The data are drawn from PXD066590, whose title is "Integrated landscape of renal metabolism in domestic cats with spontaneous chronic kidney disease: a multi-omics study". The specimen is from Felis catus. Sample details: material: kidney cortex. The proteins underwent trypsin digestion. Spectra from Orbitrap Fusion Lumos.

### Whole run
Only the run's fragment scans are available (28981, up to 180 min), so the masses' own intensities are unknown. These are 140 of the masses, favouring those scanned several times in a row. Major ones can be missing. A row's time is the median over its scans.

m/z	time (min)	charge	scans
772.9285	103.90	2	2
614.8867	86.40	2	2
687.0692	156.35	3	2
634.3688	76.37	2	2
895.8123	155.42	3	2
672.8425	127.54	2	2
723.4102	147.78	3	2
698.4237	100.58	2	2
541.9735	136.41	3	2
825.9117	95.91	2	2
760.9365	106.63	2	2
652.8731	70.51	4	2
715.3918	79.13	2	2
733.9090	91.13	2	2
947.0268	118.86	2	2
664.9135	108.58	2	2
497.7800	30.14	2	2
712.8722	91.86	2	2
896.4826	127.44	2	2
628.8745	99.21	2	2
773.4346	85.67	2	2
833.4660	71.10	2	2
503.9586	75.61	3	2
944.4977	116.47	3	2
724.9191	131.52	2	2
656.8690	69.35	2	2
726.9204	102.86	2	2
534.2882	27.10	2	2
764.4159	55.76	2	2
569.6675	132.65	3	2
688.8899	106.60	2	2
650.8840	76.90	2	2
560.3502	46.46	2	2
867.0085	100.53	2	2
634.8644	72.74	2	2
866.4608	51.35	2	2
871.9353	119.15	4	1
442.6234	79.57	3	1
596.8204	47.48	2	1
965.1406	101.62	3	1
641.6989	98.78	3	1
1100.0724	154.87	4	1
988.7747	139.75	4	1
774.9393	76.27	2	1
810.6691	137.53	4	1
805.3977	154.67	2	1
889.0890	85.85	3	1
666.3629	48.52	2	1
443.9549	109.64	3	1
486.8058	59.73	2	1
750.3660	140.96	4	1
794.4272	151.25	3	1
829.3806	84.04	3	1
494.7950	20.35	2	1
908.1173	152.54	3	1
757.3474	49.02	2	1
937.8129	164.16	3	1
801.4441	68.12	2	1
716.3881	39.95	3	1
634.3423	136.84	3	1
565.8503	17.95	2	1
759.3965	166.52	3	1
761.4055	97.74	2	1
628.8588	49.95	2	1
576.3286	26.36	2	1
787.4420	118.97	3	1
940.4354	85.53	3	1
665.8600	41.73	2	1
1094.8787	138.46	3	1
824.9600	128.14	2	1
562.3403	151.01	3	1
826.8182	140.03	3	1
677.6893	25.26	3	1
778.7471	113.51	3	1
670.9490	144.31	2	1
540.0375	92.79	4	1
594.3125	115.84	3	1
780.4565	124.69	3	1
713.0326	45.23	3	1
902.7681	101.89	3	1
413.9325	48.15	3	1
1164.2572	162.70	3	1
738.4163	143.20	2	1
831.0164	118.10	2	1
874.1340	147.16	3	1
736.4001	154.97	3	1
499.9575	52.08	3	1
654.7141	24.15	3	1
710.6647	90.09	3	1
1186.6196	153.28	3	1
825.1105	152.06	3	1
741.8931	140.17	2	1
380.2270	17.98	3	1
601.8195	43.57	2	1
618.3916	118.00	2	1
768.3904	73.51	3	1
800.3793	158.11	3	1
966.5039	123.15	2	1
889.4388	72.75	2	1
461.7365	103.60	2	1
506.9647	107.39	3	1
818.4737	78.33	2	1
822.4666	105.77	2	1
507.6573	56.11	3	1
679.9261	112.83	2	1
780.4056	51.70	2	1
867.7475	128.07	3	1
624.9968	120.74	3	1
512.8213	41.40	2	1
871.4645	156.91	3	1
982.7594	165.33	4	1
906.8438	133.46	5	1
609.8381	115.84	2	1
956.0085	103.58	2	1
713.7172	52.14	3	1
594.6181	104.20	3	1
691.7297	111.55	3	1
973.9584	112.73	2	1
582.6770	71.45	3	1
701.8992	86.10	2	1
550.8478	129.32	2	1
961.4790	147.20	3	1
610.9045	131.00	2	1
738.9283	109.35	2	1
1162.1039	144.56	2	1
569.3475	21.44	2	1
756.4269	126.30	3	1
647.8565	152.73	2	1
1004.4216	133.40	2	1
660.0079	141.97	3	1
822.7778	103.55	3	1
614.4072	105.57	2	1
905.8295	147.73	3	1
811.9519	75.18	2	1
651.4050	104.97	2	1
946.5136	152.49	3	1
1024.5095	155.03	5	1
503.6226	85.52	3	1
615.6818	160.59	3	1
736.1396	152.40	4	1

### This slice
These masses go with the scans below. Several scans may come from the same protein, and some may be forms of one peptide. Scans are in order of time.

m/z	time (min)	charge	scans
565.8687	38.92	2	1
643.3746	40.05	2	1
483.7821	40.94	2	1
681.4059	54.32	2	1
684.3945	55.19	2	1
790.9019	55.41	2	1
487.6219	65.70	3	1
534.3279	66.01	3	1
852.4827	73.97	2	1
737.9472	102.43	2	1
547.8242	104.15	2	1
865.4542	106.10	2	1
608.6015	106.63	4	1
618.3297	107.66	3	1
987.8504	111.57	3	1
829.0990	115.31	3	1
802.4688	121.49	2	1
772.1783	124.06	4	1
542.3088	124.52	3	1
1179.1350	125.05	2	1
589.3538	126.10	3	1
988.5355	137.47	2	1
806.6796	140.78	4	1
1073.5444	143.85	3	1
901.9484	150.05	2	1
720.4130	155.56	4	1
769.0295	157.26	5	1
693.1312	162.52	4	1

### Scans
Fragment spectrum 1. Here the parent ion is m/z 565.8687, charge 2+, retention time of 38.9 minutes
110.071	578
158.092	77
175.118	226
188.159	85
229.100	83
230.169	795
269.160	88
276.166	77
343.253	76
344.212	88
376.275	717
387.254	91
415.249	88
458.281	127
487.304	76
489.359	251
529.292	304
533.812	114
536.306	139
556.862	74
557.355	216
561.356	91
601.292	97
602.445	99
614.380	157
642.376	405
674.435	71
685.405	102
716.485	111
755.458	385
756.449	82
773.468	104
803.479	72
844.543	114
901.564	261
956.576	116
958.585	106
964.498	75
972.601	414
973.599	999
Fragment ions: y1+ = 376.28, y2+ = 489.36, y3+ = 602.45, y4+ = 716.49, y6+ = 844.54, b2+ = 344.21, b3+ = 415.25, b4+ = 529.29, b5+ = 642.38, b6+ = 755.46, a3+ = 387.25, a5+ = 614.38, precursor-H2O++ = 556.86, precursor-NH3++ = 557.36, whole tag = 230.17
Peptide matches:
  [TMT6plex]-GGANLIK[TMT6plex]	high
Protein: ubiquitinyl hydrolase 1 (USP9X, A0ABI7VT63)

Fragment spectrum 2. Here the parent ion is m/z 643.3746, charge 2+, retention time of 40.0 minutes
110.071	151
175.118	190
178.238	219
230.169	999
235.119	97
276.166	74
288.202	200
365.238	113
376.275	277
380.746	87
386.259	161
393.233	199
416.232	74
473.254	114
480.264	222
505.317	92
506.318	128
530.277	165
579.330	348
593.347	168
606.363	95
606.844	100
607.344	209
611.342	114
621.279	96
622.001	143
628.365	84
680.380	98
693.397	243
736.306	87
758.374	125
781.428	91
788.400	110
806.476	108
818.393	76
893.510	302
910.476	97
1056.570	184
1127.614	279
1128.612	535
Fragment ions: y1+ = 376.28, y2+ = 505.32, y3+ = 606.36, y4+ = 693.40, y5+ = 806.48, y6+ = 893.51, b1+ = 393.23, b2+ = 480.26, b3+ = 593.35, b4+ = 680.38, b5+ = 781.43, b6+ = 910.48, a1+ = 365.24, whole tag = 230.17
Peptide matches:
  [TMT6plex]-YSISTEK[TMT6plex]	high
Protein: Cysteine protease (ATG4B, A0ABI7X2D3)

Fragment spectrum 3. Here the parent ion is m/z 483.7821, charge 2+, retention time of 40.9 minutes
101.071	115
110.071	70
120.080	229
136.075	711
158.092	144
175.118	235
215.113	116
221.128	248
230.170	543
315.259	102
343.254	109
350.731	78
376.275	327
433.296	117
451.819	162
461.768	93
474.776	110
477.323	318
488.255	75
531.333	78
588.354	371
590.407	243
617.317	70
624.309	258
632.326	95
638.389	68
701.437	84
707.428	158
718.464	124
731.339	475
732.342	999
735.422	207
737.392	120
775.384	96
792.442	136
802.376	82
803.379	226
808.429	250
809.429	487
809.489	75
Fragment ions: y1+ = 175.12, y6+ = 624.31, b1+ = 343.25, b3+ = 531.33, b4+ = 588.35, b5+ = 735.42, b6+ = 792.44, y1-NH3+ = 158.09, y2-NH3+ = 215.11, a1+ = 315.26, a5+ = 707.43, precursor-H2O++ = 474.78, imm F = 120.08, whole tag = 230.17
Peptide matches:
  [TMT6plex]-LTSGFGR	high
Protein: Membrane cofactor protein (LOC102899273, A0ABI7W837)

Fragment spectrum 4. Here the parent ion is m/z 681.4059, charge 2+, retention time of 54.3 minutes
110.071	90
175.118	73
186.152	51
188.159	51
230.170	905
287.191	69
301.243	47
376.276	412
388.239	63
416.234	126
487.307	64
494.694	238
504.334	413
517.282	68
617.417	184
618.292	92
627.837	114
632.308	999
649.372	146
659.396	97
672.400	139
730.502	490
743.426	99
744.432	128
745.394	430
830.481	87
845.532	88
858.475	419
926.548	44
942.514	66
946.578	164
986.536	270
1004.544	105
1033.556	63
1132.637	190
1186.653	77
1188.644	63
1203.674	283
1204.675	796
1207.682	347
Fragment ions: y1+ = 376.28, y2+ = 504.33, y3+ = 617.42, y4+ = 730.50, y5+ = 845.53, y6+ = 946.58, b1+ = 287.19, b2+ = 416.23, b3+ = 517.28, b4+ = 632.31, b5+ = 745.39, b6+ = 858.48, b7+ = 986.54, y2-NH3+ = 487.31, a2+ = 388.24, a6+ = 830.48, precursor-H2O++ = 672.40, whole tag = 230.17
Peptide matches:
  [TMT6plex]-GETDLIQK[TMT6plex]	high
Protein: PROP1-like PPR domain-containing protein (LRPPRC, A0ABI7XU63)

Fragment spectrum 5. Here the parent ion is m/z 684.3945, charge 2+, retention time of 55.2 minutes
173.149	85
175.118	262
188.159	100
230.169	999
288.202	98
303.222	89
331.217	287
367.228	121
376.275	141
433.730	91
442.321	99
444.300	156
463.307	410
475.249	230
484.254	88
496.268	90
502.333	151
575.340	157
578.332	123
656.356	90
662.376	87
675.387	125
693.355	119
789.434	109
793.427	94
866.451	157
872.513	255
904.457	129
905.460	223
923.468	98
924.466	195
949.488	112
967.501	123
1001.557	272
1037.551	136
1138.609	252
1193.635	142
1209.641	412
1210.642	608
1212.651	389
Fragment ions: y1+ = 175.12, y2+ = 288.20, y4+ = 502.33, y8+ = 872.51, y9+ = 1001.56, b1+ = 367.23, b2+ = 496.27, b6+ = 866.45, b6++ = 433.73, b7+ = 967.50, b7++ = 484.25, b7-H2O+ = 949.49, b7-H2O++ = 475.25, precursor-H2O++ = 675.39, whole tag = 230.17
Peptide matches:
  [TMT6plex]-HEGALETLLR	high
Protein: BRO1 domain-containing protein (PDCD6IP, A0ABI7WBL9)

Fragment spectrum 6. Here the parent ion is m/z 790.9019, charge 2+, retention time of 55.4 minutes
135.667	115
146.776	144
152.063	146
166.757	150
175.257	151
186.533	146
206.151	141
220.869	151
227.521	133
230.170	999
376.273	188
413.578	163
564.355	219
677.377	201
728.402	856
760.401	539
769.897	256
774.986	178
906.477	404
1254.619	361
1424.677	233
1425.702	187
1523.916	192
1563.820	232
Fragment ions: no assignments
Peptide matches: unknown

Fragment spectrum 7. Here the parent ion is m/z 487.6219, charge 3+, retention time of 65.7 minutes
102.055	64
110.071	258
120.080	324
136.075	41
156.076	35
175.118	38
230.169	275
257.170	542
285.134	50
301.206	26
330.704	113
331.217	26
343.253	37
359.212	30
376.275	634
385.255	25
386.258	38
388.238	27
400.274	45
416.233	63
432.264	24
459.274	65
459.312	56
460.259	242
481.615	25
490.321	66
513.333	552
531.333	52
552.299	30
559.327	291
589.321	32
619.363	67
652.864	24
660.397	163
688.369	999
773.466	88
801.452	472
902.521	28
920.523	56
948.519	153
Fragment ions: y1+ = 376.28, y2+ = 513.33, y2++ = 257.17, y3+ = 660.40, y3++ = 330.70, y5+ = 902.52, b1+ = 331.22, b2+ = 460.26, b3+ = 559.33, b4+ = 688.37, b5+ = 801.45, b6+ = 948.52, a2+ = 432.26, a3+ = 531.33, a6+ = 920.52, precursor-H2O+++ = 481.62, FH internal = 285.13, imm E = 102.06, imm H = 110.07, imm F = 120.08, whole tag = 230.17
Peptide matches:
  [TMT6plex]-TEVELFHK[TMT6plex]	high
Protein: Vacuolar protein sorting 13 homolog A (VPS13A, A0ABI7YWS2)

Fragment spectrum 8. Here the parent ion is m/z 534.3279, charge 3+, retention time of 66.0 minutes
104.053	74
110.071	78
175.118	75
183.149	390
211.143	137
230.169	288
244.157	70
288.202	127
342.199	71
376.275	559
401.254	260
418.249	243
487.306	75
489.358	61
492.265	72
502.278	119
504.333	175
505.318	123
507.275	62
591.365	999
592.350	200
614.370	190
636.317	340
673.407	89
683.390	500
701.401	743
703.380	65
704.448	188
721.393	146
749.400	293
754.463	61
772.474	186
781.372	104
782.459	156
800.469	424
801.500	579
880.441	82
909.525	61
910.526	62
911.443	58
Fragment ions: y1+ = 376.28, y2+ = 504.33, y3+ = 591.37, y4+ = 704.45, y5+ = 801.50, y5++ = 401.25, b2+ = 418.25, b4+ = 614.37, b5+ = 701.40, b6+ = 800.47, y2-NH3++ = 244.16, b5-H2O+ = 683.39, b6-H2O+ = 782.46, a3+ = 487.31, a5+ = 673.41, a6+ = 772.47, PI-CO internal = 183.15, PI internal = 211.14, whole tag = 230.17
Peptide matches:
  [TMT6plex]-STPVSVPISQK[TMT6plex]	high
Protein: BRO1 domain-containing protein (PDCD6IP, A0ABI7WBL9)

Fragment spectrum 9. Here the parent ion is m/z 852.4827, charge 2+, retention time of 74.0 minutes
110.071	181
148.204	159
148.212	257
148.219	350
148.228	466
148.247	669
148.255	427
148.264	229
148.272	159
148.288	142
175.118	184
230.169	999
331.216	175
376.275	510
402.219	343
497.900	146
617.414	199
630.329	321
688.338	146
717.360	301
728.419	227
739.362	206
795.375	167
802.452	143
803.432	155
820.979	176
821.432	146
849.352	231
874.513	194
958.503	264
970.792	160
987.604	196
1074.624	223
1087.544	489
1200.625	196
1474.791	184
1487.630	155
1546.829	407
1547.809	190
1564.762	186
Fragment ions: y1+ = 376.28, y3+ = 617.41, y5+ = 874.51, y6+ = 987.60, y7+ = 1074.62, b2+ = 402.22, b4+ = 630.33, b5+ = 717.36, b7+ = 958.50, b8+ = 1087.54, b9+ = 1200.63, whole tag = 230.17
Peptide matches:
  [TMT6plex]-GDVESIQEIQK[TMT6plex]	high
Protein: PROP1-like PPR domain-containing protein (LRPPRC, A0ABI7XU63)

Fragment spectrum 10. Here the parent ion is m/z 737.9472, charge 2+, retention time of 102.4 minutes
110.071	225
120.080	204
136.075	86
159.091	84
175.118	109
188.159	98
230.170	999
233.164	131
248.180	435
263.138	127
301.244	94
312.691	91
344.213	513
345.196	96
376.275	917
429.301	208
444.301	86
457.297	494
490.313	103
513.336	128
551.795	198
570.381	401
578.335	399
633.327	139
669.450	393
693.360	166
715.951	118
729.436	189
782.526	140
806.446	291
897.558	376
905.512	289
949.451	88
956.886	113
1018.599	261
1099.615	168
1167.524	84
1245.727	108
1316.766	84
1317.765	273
Fragment ions: y1+ = 376.28, y3+ = 578.34, y4+ = 693.36, y5+ = 806.45, y6+ = 905.51, y7+ = 1018.60, b1+ = 344.21, b2+ = 457.30, b3+ = 570.38, b4+ = 669.45, b5+ = 782.53, b6+ = 897.56, b8+ = 1099.62, a2+ = 429.30, precursor-NH3++ = 729.44, whole tag = 230.17
Peptide matches:
  [TMT6plex]-NIIVLDSDK[TMT6plex]	high
Protein: Vacuolar protein sorting 13 homolog A (VPS13A, A0ABI7YWS2)

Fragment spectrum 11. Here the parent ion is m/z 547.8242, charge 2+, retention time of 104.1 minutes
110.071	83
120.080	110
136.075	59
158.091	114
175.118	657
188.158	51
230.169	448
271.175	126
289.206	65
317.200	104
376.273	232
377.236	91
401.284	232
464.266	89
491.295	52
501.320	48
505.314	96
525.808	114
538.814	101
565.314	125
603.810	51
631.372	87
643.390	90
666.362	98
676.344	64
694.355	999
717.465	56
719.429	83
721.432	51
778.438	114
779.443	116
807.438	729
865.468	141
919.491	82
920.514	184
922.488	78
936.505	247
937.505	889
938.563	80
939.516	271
Fragment ions: no assignments
Peptide matches: not identified

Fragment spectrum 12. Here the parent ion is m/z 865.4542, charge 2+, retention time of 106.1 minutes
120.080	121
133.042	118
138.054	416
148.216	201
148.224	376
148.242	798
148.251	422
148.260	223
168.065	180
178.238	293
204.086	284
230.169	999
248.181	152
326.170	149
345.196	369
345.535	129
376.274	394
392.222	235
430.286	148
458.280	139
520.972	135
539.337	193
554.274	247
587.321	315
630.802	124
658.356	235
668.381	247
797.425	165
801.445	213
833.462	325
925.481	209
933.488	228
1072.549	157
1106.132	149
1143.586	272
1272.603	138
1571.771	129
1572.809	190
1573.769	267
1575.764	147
Fragment ions: y1+ = 376.27, y2+ = 539.34, y3+ = 668.38, y4+ = 797.43, y5+ = 925.48, y6+ = 1072.55, y7+ = 1143.59, b1+ = 345.20, b2+ = 458.28, b3+ = 587.32, b4+ = 658.36, b6+ = 933.49, a2+ = 430.29, imm F = 120.08, whole tag = 230.17
Peptide matches:
  [TMT6plex]-DIEAFQEEYK[TMT6plex]	high
Protein: Vacuolar protein sorting 13 homolog A (VPS13A, A0ABI7YWS2)

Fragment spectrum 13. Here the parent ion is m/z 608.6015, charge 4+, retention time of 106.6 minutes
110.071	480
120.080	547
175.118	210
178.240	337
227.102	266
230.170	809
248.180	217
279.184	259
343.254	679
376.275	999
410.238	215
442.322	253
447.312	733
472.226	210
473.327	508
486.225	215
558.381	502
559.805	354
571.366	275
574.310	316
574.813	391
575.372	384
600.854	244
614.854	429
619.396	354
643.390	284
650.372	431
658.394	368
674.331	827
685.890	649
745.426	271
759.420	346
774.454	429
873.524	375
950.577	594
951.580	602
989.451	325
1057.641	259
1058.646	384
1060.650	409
Fragment ions: y1+ = 376.28, y2+ = 447.31, y3+ = 575.37, b1+ = 343.25, b3+ = 571.37, b9++ = 614.85, b9+++ = 410.24, b10++ = 650.37, b11++ = 685.89, b12++ = 759.42, imm H = 110.07, imm F = 120.08, whole tag = 230.17
Peptide matches:
  [TMT6plex]-LIDHVVQGHAAFPELQAK[TMT6plex]	high
Protein: FGGY carbohydrate kinase domain containing (FGGY, A0ABI7ZLU9)

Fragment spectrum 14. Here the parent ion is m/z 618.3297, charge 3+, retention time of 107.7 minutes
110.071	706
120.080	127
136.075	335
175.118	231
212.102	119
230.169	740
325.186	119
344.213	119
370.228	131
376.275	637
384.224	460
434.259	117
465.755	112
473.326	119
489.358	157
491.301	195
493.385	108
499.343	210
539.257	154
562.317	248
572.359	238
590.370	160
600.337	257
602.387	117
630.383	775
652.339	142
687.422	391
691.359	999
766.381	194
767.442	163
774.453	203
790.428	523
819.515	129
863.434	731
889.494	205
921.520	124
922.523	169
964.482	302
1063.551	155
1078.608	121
Fragment ions: y1+ = 175.12, y4+ = 539.26, y5+ = 652.34, y6+ = 766.38, y7+ = 863.43, y8+ = 964.48, y9+ = 1063.55, b2+ = 434.26, b3+ = 562.32, b4+ = 691.36, b5+ = 790.43, b6+ = 889.49, PNI internal = 325.19, imm F = 120.08, imm Y = 136.08, whole tag = 230.17
Peptide matches:
  [TMT6plex]-GFQEVVTPNIYNSR	high
Protein: threonine--tRNA ligase (TARS1, A0ABI7Z6J8)

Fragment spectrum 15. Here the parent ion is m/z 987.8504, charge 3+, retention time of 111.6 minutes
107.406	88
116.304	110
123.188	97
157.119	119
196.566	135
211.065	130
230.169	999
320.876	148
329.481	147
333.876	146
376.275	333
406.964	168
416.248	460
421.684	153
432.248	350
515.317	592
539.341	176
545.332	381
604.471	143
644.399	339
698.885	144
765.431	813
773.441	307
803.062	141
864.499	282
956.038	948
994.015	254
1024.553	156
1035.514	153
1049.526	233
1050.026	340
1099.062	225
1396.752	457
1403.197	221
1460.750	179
Fragment ions: y1+ = 376.28, y2+ = 539.34, y4+ = 765.43, y5+ = 864.50, y12++ = 994.02, b2+ = 432.25, b3+ = 545.33, b4+ = 644.40, b5+ = 773.44, b14++ = 1049.53, b15++ = 1099.06, whole tag = 230.17, b14++ isotope = 1050.03
Peptide matches:
  [TMT6plex]-MAIVESDTEEENYK[TMT6plex]VPEYK[TMT6plex]	high
Protein: Vacuolar protein sorting 13 homolog A (VPS13A, A0ABI7YWS2)

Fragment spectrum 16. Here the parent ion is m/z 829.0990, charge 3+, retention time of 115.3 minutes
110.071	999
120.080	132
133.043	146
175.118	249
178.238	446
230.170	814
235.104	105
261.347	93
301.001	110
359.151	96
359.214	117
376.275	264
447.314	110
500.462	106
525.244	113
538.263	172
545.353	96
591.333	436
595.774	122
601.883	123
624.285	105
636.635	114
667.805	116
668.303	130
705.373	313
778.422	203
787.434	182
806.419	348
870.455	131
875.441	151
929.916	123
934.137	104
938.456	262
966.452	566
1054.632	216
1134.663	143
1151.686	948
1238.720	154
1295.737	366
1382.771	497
Fragment ions: y1+ = 175.12, y10+ = 1054.63, y11+ = 1151.69, y12+ = 1238.72, y13+ = 1295.74, y14+ = 1382.77, b3+ = 591.33, b4+ = 705.37, b5+ = 806.42, b6+ = 966.45, b8++ = 595.77, b9++ = 624.29, b10++ = 667.81, b16++ = 929.92, y11-NH3+ = 1134.66, a5+ = 778.42, a6+ = 938.46, imm H = 110.07, imm F = 120.08, imm C(cam) = 133.04, whole tag = 230.17, b10++ isotope = 668.30
Peptide matches:
  [TMT6plex]-VFDNTC[Carbamidomethyl]HSGSPGGNQALLLLR	high
Protein: PROP1-like PPR domain-containing protein (LRPPRC, A0ABI7XU63)

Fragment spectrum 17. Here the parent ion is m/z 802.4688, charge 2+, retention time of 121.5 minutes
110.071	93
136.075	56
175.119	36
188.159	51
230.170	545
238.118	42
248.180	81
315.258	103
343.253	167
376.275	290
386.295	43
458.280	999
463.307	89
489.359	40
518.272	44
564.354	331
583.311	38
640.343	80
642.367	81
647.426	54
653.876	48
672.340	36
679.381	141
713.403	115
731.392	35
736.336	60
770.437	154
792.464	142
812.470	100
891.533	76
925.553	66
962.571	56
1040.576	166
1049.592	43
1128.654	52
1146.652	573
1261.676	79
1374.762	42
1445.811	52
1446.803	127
Fragment ions: y1+ = 376.28, y2+ = 463.31, y3+ = 564.35, y4+ = 679.38, y5+ = 792.46, y6+ = 891.53, y7+ = 962.57, y8+ = 1049.59, y9+ = 1146.65, y10+ = 1261.68, b1+ = 343.25, b2+ = 458.28, b4+ = 642.37, b5+ = 713.40, b6+ = 812.47, b7+ = 925.55, b8+ = 1040.58, a1+ = 315.26, PSAVLD internal = 583.31, whole tag = 230.17
Peptide matches:
  [TMT6plex]-LDPSAVLDTSK[TMT6plex]	high
Protein: PROP1-like PPR domain-containing protein (LRPPRC, A0ABI7XU63)

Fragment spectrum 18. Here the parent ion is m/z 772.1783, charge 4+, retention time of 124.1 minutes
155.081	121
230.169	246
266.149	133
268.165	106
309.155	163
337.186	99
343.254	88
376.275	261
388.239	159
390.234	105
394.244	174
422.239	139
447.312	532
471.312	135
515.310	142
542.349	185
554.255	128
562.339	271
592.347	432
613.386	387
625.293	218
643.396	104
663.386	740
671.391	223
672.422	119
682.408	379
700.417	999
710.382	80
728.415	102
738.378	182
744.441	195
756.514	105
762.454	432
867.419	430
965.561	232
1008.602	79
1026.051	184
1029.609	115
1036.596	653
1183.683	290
Fragment ions: y1+ = 376.28, y2+ = 447.31, y3+ = 562.34, y4+ = 663.39, y5+ = 762.45, y8+ = 1029.61, y8++ = 515.31, y10+ = 1183.68, y10++ = 592.35, b1+ = 343.25, b2+ = 471.31, b3+ = 542.35, b4+ = 613.39, b5+ = 700.42, b8+ = 965.56, b9+ = 1036.60, y5-H2O+ = 744.44, b5-H2O+ = 682.41, a5+ = 672.42, a9+ = 1008.60, PG internal = 155.08, PPA internal = 266.15, PGL internal = 268.17, PGPG internal = 309.16, PPAA internal = 337.19, PGPGL internal = 422.24, PPSGSQ internal = 554.26, whole tag = 230.17
Peptide matches:
  [TMT6plex]-LQAASPPAAPPSGSQALEPGPGLVTDAK[TMT6plex]	high
Protein: cAMP-dependent protein kinase type II-alpha regulatory subunit (PRKAR2A, A0ABI8AAM4)

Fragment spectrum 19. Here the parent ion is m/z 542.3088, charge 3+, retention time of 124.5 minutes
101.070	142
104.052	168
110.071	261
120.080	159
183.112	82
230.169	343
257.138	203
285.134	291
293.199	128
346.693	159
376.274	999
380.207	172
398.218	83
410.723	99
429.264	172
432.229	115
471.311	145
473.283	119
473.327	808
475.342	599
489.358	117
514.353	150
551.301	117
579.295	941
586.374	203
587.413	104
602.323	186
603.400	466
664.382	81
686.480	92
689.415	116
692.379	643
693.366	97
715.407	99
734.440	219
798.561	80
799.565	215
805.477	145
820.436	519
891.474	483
Fragment ions: y1+ = 376.27, y2+ = 475.34, y3+ = 603.40, y4+ = 734.44, y5+ = 805.48, b2+ = 432.23, b3+ = 579.30, b4+ = 692.38, b5+ = 820.44, b6+ = 891.47, y3-NH3+ = 586.37, a3+ = 551.30, a4+ = 664.38, imm Q = 101.07, imm M = 104.05, imm F = 120.08, whole tag = 230.17
Peptide matches:
  [TMT6plex]-DSFLQAMQVK[TMT6plex]	high
Protein: PROP1-like PPR domain-containing protein (LRPPRC, A0ABI7XU63)

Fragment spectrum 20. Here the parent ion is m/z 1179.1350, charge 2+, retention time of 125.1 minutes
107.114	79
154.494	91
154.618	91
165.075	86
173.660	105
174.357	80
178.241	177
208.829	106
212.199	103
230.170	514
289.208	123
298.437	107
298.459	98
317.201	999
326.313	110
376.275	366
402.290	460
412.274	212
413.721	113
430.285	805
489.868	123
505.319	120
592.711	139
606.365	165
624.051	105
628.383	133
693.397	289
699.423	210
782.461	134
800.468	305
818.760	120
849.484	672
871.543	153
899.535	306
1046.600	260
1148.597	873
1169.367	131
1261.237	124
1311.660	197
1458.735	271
Fragment ions: y1+ = 376.28, y2+ = 505.32, y3+ = 606.37, y4+ = 693.40, y6+ = 849.48, y9+ = 1148.60, y10+ = 1311.66, y11+ = 1458.74, b1+ = 317.20, b2+ = 430.29, b4+ = 628.38, b5+ = 699.42, b6+ = 800.47, b7+ = 899.54, b8+ = 1046.60, b2-H2O+ = 412.27, b6-H2O+ = 782.46, a1+ = 289.21, a2+ = 402.29, a7+ = 871.54, whole tag = 230.17
Peptide matches:
  [TMT6plex]-SIPTATVFYPSDGVSTEK[TMT6plex]	high
Protein: Transketolase (TKT, A0ABI7YVR3)

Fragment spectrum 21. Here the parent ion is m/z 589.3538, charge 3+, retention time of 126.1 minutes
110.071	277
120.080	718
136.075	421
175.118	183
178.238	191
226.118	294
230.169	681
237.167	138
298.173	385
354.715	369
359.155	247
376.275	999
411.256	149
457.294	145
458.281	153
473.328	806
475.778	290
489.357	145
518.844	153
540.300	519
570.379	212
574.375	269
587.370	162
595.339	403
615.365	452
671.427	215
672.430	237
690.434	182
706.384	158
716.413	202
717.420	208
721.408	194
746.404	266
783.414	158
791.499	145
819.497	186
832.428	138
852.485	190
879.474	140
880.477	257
Fragment ions: y1+ = 376.28, y2+ = 473.33, y2++ = 237.17, y3+ = 574.38, b2+ = 458.28, b3+ = 595.34, b3++ = 298.17, b4++ = 354.72, b5++ = 411.26, b6++ = 475.78, b7++ = 540.30, imm H = 110.07, whole tag = 230.17
Peptide matches:
  [TMT6plex]-DLHLLEEITPK[TMT6plex]	high
Protein: Utrophin (UTRN, A0ABI7X2K6)

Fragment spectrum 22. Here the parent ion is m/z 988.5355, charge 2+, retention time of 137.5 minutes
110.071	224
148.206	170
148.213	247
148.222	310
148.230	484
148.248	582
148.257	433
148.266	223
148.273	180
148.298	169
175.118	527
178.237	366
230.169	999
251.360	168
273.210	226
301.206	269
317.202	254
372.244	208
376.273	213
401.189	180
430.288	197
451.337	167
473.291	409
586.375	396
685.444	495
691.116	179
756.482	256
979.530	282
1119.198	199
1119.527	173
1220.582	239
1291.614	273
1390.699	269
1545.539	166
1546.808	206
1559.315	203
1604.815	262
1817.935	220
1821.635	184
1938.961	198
Fragment ions: y1+ = 175.12, y10+ = 1119.53, y11+ = 1220.58, y12+ = 1291.61, y13+ = 1390.70, y15+ = 1604.82, b1+ = 301.21, b2+ = 372.24, b3+ = 473.29, b4+ = 586.38, b5+ = 685.44, b6+ = 756.48, a1+ = 273.21, precursor-H2O++ = 979.53, whole tag = 230.17
Peptide matches:
  [TMT6plex]-AATIVATSEGSLWGLDR	high
Protein: cAMP-dependent protein kinase type II-alpha regulatory subunit (PRKAR2A, A0ABI8AAM4)

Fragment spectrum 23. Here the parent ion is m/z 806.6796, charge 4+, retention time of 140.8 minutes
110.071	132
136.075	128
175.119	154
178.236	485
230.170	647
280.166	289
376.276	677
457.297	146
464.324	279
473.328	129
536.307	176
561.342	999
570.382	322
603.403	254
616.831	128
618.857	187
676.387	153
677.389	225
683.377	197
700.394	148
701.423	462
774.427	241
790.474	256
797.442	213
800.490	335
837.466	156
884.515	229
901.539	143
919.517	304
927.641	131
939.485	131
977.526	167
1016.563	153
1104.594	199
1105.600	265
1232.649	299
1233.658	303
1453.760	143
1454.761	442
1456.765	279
Fragment ions: y1+ = 376.28, y4+ = 603.40, y7+ = 884.52, y12++ = 700.39, b2+ = 457.30, b3+ = 570.38, b4+ = 701.42, b5+ = 800.49, b6+ = 901.54, b7+ = 1016.56, b9+ = 1232.65, imm H = 110.07, whole tag = 230.17, b9+ isotope = 1233.66
Peptide matches:
  [TMT6plex]-VQLMVTDSELSDQFSIDTVGSHGAVK[TMT6plex] via the M+2 peak	fairly high
Protein: Vacuolar protein sorting 13 homolog A (VPS13A, A0ABI7YWS2)

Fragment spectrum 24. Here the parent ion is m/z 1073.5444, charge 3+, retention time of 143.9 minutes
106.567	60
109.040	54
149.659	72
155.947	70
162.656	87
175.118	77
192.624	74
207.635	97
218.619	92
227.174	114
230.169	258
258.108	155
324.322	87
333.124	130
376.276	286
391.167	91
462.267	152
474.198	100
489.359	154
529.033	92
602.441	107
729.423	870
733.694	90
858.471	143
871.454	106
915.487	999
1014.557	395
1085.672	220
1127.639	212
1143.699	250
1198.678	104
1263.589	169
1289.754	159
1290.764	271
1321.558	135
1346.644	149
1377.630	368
Fragment ions: y1+ = 175.12, y4+ = 462.27, y7+ = 729.42, y8+ = 858.47, y9+ = 915.49, y10+ = 1014.56, y11+ = 1127.64, y12+ = 1198.68, b2+ = 227.17, b10+ = 1263.59, b12+ = 1377.63, GEA internal = 258.11
Peptide matches:
  ILTVEDHYYEGGIGEAVSSALVGEPGITVSR	fairly high
Protein: Transketolase (TKT, A0ABI7YVR3)

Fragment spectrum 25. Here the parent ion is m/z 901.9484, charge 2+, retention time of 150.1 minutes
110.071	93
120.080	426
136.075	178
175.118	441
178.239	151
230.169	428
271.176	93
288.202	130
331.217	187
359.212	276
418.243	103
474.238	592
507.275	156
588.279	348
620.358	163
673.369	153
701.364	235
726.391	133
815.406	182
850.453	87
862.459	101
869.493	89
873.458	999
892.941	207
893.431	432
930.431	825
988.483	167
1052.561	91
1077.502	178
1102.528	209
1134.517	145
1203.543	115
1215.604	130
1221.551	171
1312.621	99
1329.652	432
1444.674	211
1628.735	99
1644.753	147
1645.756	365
Fragment ions: y1+ = 175.12, y2+ = 288.20, y6+ = 726.39, y7+ = 873.46, y8+ = 988.48, y9+ = 1102.53, y10+ = 1215.60, y11+ = 1329.65, y12+ = 1444.67, b1+ = 359.21, b2+ = 474.24, b3+ = 588.28, b4+ = 701.36, b5+ = 815.41, b6+ = 930.43, b7+ = 1077.50, b8+ = 1134.52, b9+ = 1221.55, y2-NH3+ = 271.18, y3-NH3+ = 418.24, y11-NH3+ = 1312.62, b9-H2O+ = 1203.54, a1+ = 331.22, a4+ = 673.37, precursor-H2O++ = 892.94, precursor-NH3++ = 893.43, imm F = 120.08, whole tag = 230.17
Peptide matches:
  [TMT6plex]-EDNLNDFGSFFLR	high
Protein: PROP1-like PPR domain-containing protein (LRPPRC, A0ABI7XU63)

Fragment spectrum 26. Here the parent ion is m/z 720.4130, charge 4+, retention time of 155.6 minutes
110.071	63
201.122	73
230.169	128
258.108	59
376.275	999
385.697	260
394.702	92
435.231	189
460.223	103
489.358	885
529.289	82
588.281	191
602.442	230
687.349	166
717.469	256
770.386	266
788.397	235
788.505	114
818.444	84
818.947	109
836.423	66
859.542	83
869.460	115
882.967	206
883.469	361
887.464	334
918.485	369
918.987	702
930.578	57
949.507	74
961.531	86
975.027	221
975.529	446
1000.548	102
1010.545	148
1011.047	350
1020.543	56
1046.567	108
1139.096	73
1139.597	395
Fragment ions: y1+ = 376.28, y2+ = 489.36, y3+ = 602.44, y4+ = 717.47, y5+ = 788.51, y6+ = 859.54, y7+ = 930.58, b2+ = 460.22, b3+ = 588.28, b4+ = 687.35, b5+ = 788.40, b6+ = 887.46, b7+ = 1000.55, b14++ = 818.44, b15++ = 882.97, b16++ = 918.49, b17++ = 975.03, b18++ = 1010.55, b21++ = 1139.10, b5-H2O+ = 770.39, b6-H2O+ = 869.46, VT internal = 201.12, AAD internal = 258.11, imm H = 110.07, whole tag = 230.17, b14++ isotope = 818.95, b15++ isotope = 883.47, b16++ isotope = 918.99, b17++ isotope = 975.53, b18++ isotope = 1011.05
Peptide matches:
  [TMT6plex]-DDQVTVIGAGVTLHEALAAADLLK[TMT6plex]	high
Protein: Transketolase (TKT, A0ABI7YVR3)

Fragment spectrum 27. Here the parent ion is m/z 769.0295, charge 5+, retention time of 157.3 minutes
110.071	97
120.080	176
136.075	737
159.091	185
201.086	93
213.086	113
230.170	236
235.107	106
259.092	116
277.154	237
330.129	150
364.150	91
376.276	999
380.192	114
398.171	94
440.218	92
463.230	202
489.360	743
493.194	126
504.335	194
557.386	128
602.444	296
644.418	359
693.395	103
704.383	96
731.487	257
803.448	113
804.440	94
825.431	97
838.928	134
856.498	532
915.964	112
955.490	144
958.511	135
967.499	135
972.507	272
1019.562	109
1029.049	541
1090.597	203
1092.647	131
Fragment ions: y1+ = 376.28, y2+ = 489.36, y3+ = 602.44, y4+ = 731.49, y7+ = 1092.65, b3+ = 557.39, b4+ = 644.42, b6+ = 856.50, b7+ = 1019.56, b8+ = 1090.60, b14++ = 838.93, b16++ = 915.96, b17++ = 972.51, b18++ = 1029.05, PD internal = 213.09, YA internal = 235.11, PPNA internal = 380.19, YAY internal = 398.17, imm H = 110.07, imm F = 120.08, imm Y = 136.08, whole tag = 230.17
Peptide matches:
  [TMT6plex]-LTISPDYAYGATGHPGIIPPNATLVFDVELLK[TMT6plex]	fairly high
Protein: peptidylprolyl isomerase (A0ABI8AG21)

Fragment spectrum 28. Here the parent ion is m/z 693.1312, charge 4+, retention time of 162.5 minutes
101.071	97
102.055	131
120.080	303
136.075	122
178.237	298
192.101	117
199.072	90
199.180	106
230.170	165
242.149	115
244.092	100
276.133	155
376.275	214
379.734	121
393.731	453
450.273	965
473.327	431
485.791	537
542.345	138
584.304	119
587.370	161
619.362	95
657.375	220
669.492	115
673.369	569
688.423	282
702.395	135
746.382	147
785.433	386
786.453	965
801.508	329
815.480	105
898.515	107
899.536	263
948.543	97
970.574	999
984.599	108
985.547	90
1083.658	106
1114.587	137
Fragment ions: y1+ = 376.28, y2+ = 473.33, y3+ = 587.37, y4+ = 702.40, y5+ = 815.48, b3+ = 542.35, b4+ = 657.38, b5+ = 785.43, b6+ = 898.52, b7+ = 985.55, b8+ = 1114.59, imm Q = 101.07, imm E = 102.06, whole tag = 230.17
Peptide matches:
  [TMT6plex]-QALDQLSEIGQDVSQLLDNPK[TMT6plex]	high
Protein: Utrophin (UTRN, A0ABI7X2K6)

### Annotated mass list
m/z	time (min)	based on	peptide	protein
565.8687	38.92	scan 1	[TMT6plex]-GGANLIK[TMT6plex]	USP9X
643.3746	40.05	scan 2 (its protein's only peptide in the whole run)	[TMT6plex]-YSISTEK[TMT6plex]	ATG4B (rests on one peptide)
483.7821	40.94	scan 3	[TMT6plex]-LTSGFGR	Membrane cofactor protein (A0ABI7W837)
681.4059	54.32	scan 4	[TMT6plex]-GETDLIQK[TMT6plex]	LRPPRC
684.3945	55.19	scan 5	[TMT6plex]-HEGALETLLR	PDCD6IP
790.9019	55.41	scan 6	not assigned	-
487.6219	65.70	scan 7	[TMT6plex]-TEVELFHK[TMT6plex]	VPS13A
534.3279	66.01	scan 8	[TMT6plex]-STPVSVPISQK[TMT6plex]	PDCD6IP
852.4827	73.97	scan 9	[TMT6plex]-GDVESIQEIQK[TMT6plex]	LRPPRC
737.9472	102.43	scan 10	[TMT6plex]-NIIVLDSDK[TMT6plex]	VPS13A
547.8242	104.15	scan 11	not assigned	-
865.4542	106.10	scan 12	[TMT6plex]-DIEAFQEEYK[TMT6plex]	VPS13A
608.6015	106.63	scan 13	[TMT6plex]-LIDHVVQGHAAFPELQAK[TMT6plex]	FGGY
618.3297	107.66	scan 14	[TMT6plex]-GFQEVVTPNIYNSR	TARS1
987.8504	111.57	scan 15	[TMT6plex]-MAIVESDTEEENYK[TMT6plex]VPEYK[TMT6plex]	VPS13A
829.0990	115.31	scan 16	[TMT6plex]-VFDNTC[Carbamidomethyl]HSGSPGGNQALLLLR	LRPPRC
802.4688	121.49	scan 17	[TMT6plex]-LDPSAVLDTSK[TMT6plex]	LRPPRC
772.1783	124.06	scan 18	[TMT6plex]-LQAASPPAAPPSGSQALEPGPGLVTDAK[TMT6plex]	PRKAR2A
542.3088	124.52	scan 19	[TMT6plex]-DSFLQAMQVK[TMT6plex]	LRPPRC
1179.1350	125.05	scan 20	[TMT6plex]-SIPTATVFYPSDGVSTEK[TMT6plex]	TKT
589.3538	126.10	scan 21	[TMT6plex]-DLHLLEEITPK[TMT6plex]	UTRN
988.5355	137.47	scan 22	[TMT6plex]-AATIVATSEGSLWGLDR	PRKAR2A
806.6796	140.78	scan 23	[TMT6plex]-VQLMVTDSELSDQFSIDTVGSHGAVK[TMT6plex] via the M+2 peak	VPS13A
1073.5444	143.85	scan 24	ILTVEDHYYEGGIGEAVSSALVGEPGITVSR	TKT
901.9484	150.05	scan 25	[TMT6plex]-EDNLNDFGSFFLR	LRPPRC
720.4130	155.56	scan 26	[TMT6plex]-DDQVTVIGAGVTLHEALAAADLLK[TMT6plex]	TKT
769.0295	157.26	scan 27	[TMT6plex]-LTISPDYAYGATGHPGIIPPNATLVFDVELLK[TMT6plex]	peptidylprolyl isomerase (A0ABI8AG21)
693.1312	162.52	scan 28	[TMT6plex]-QALDQLSEIGQDVSQLLDNPK[TMT6plex]	UTRN

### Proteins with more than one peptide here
- Scans 4, 9, 16, 17, 19 and 25: 6 peptides of PROP1-like PPR domain-containing protein (LRPPRC, A0ABI7XU63). These scans cover residues 108-128, 366-378, 750-760, 879-886, 1091-1100 and 1163-1173 of its 1404 residues.
- Scans 5 and 8: 2 peptides of BRO1 domain-containing protein (PDCD6IP, A0ABI7WBL9). These scans cover residues 61-70 and 345-355 of its 882 residues.
- Scans 7, 10, 12, 15 and 23: 5 peptides of Vacuolar protein sorting 13 homolog A (VPS13A, A0ABI7YWS2). These scans cover residues 1097-1105, 1841-1859, 2288-2313 and 2765-2782 of its 3204 residues.
- Scans 18 and 22: 2 peptides of cAMP-dependent protein kinase type II-alpha regulatory subunit (PRKAR2A, A0ABI8AAM4). These scans cover residues 45-72 and 215-231 of its 401 residues.
- Scans 20, 24 and 26: 3 peptides of Transketolase (TKT, A0ABI7YVR3). These scans cover residues 502-519, 563-586 and 619-649 of its 686 residues.
- Scans 21 and 28: 2 peptides of Utrophin (UTRN, A0ABI7X2K6). These scans cover residues 588-608 and 1010-1020 of its 3436 residues.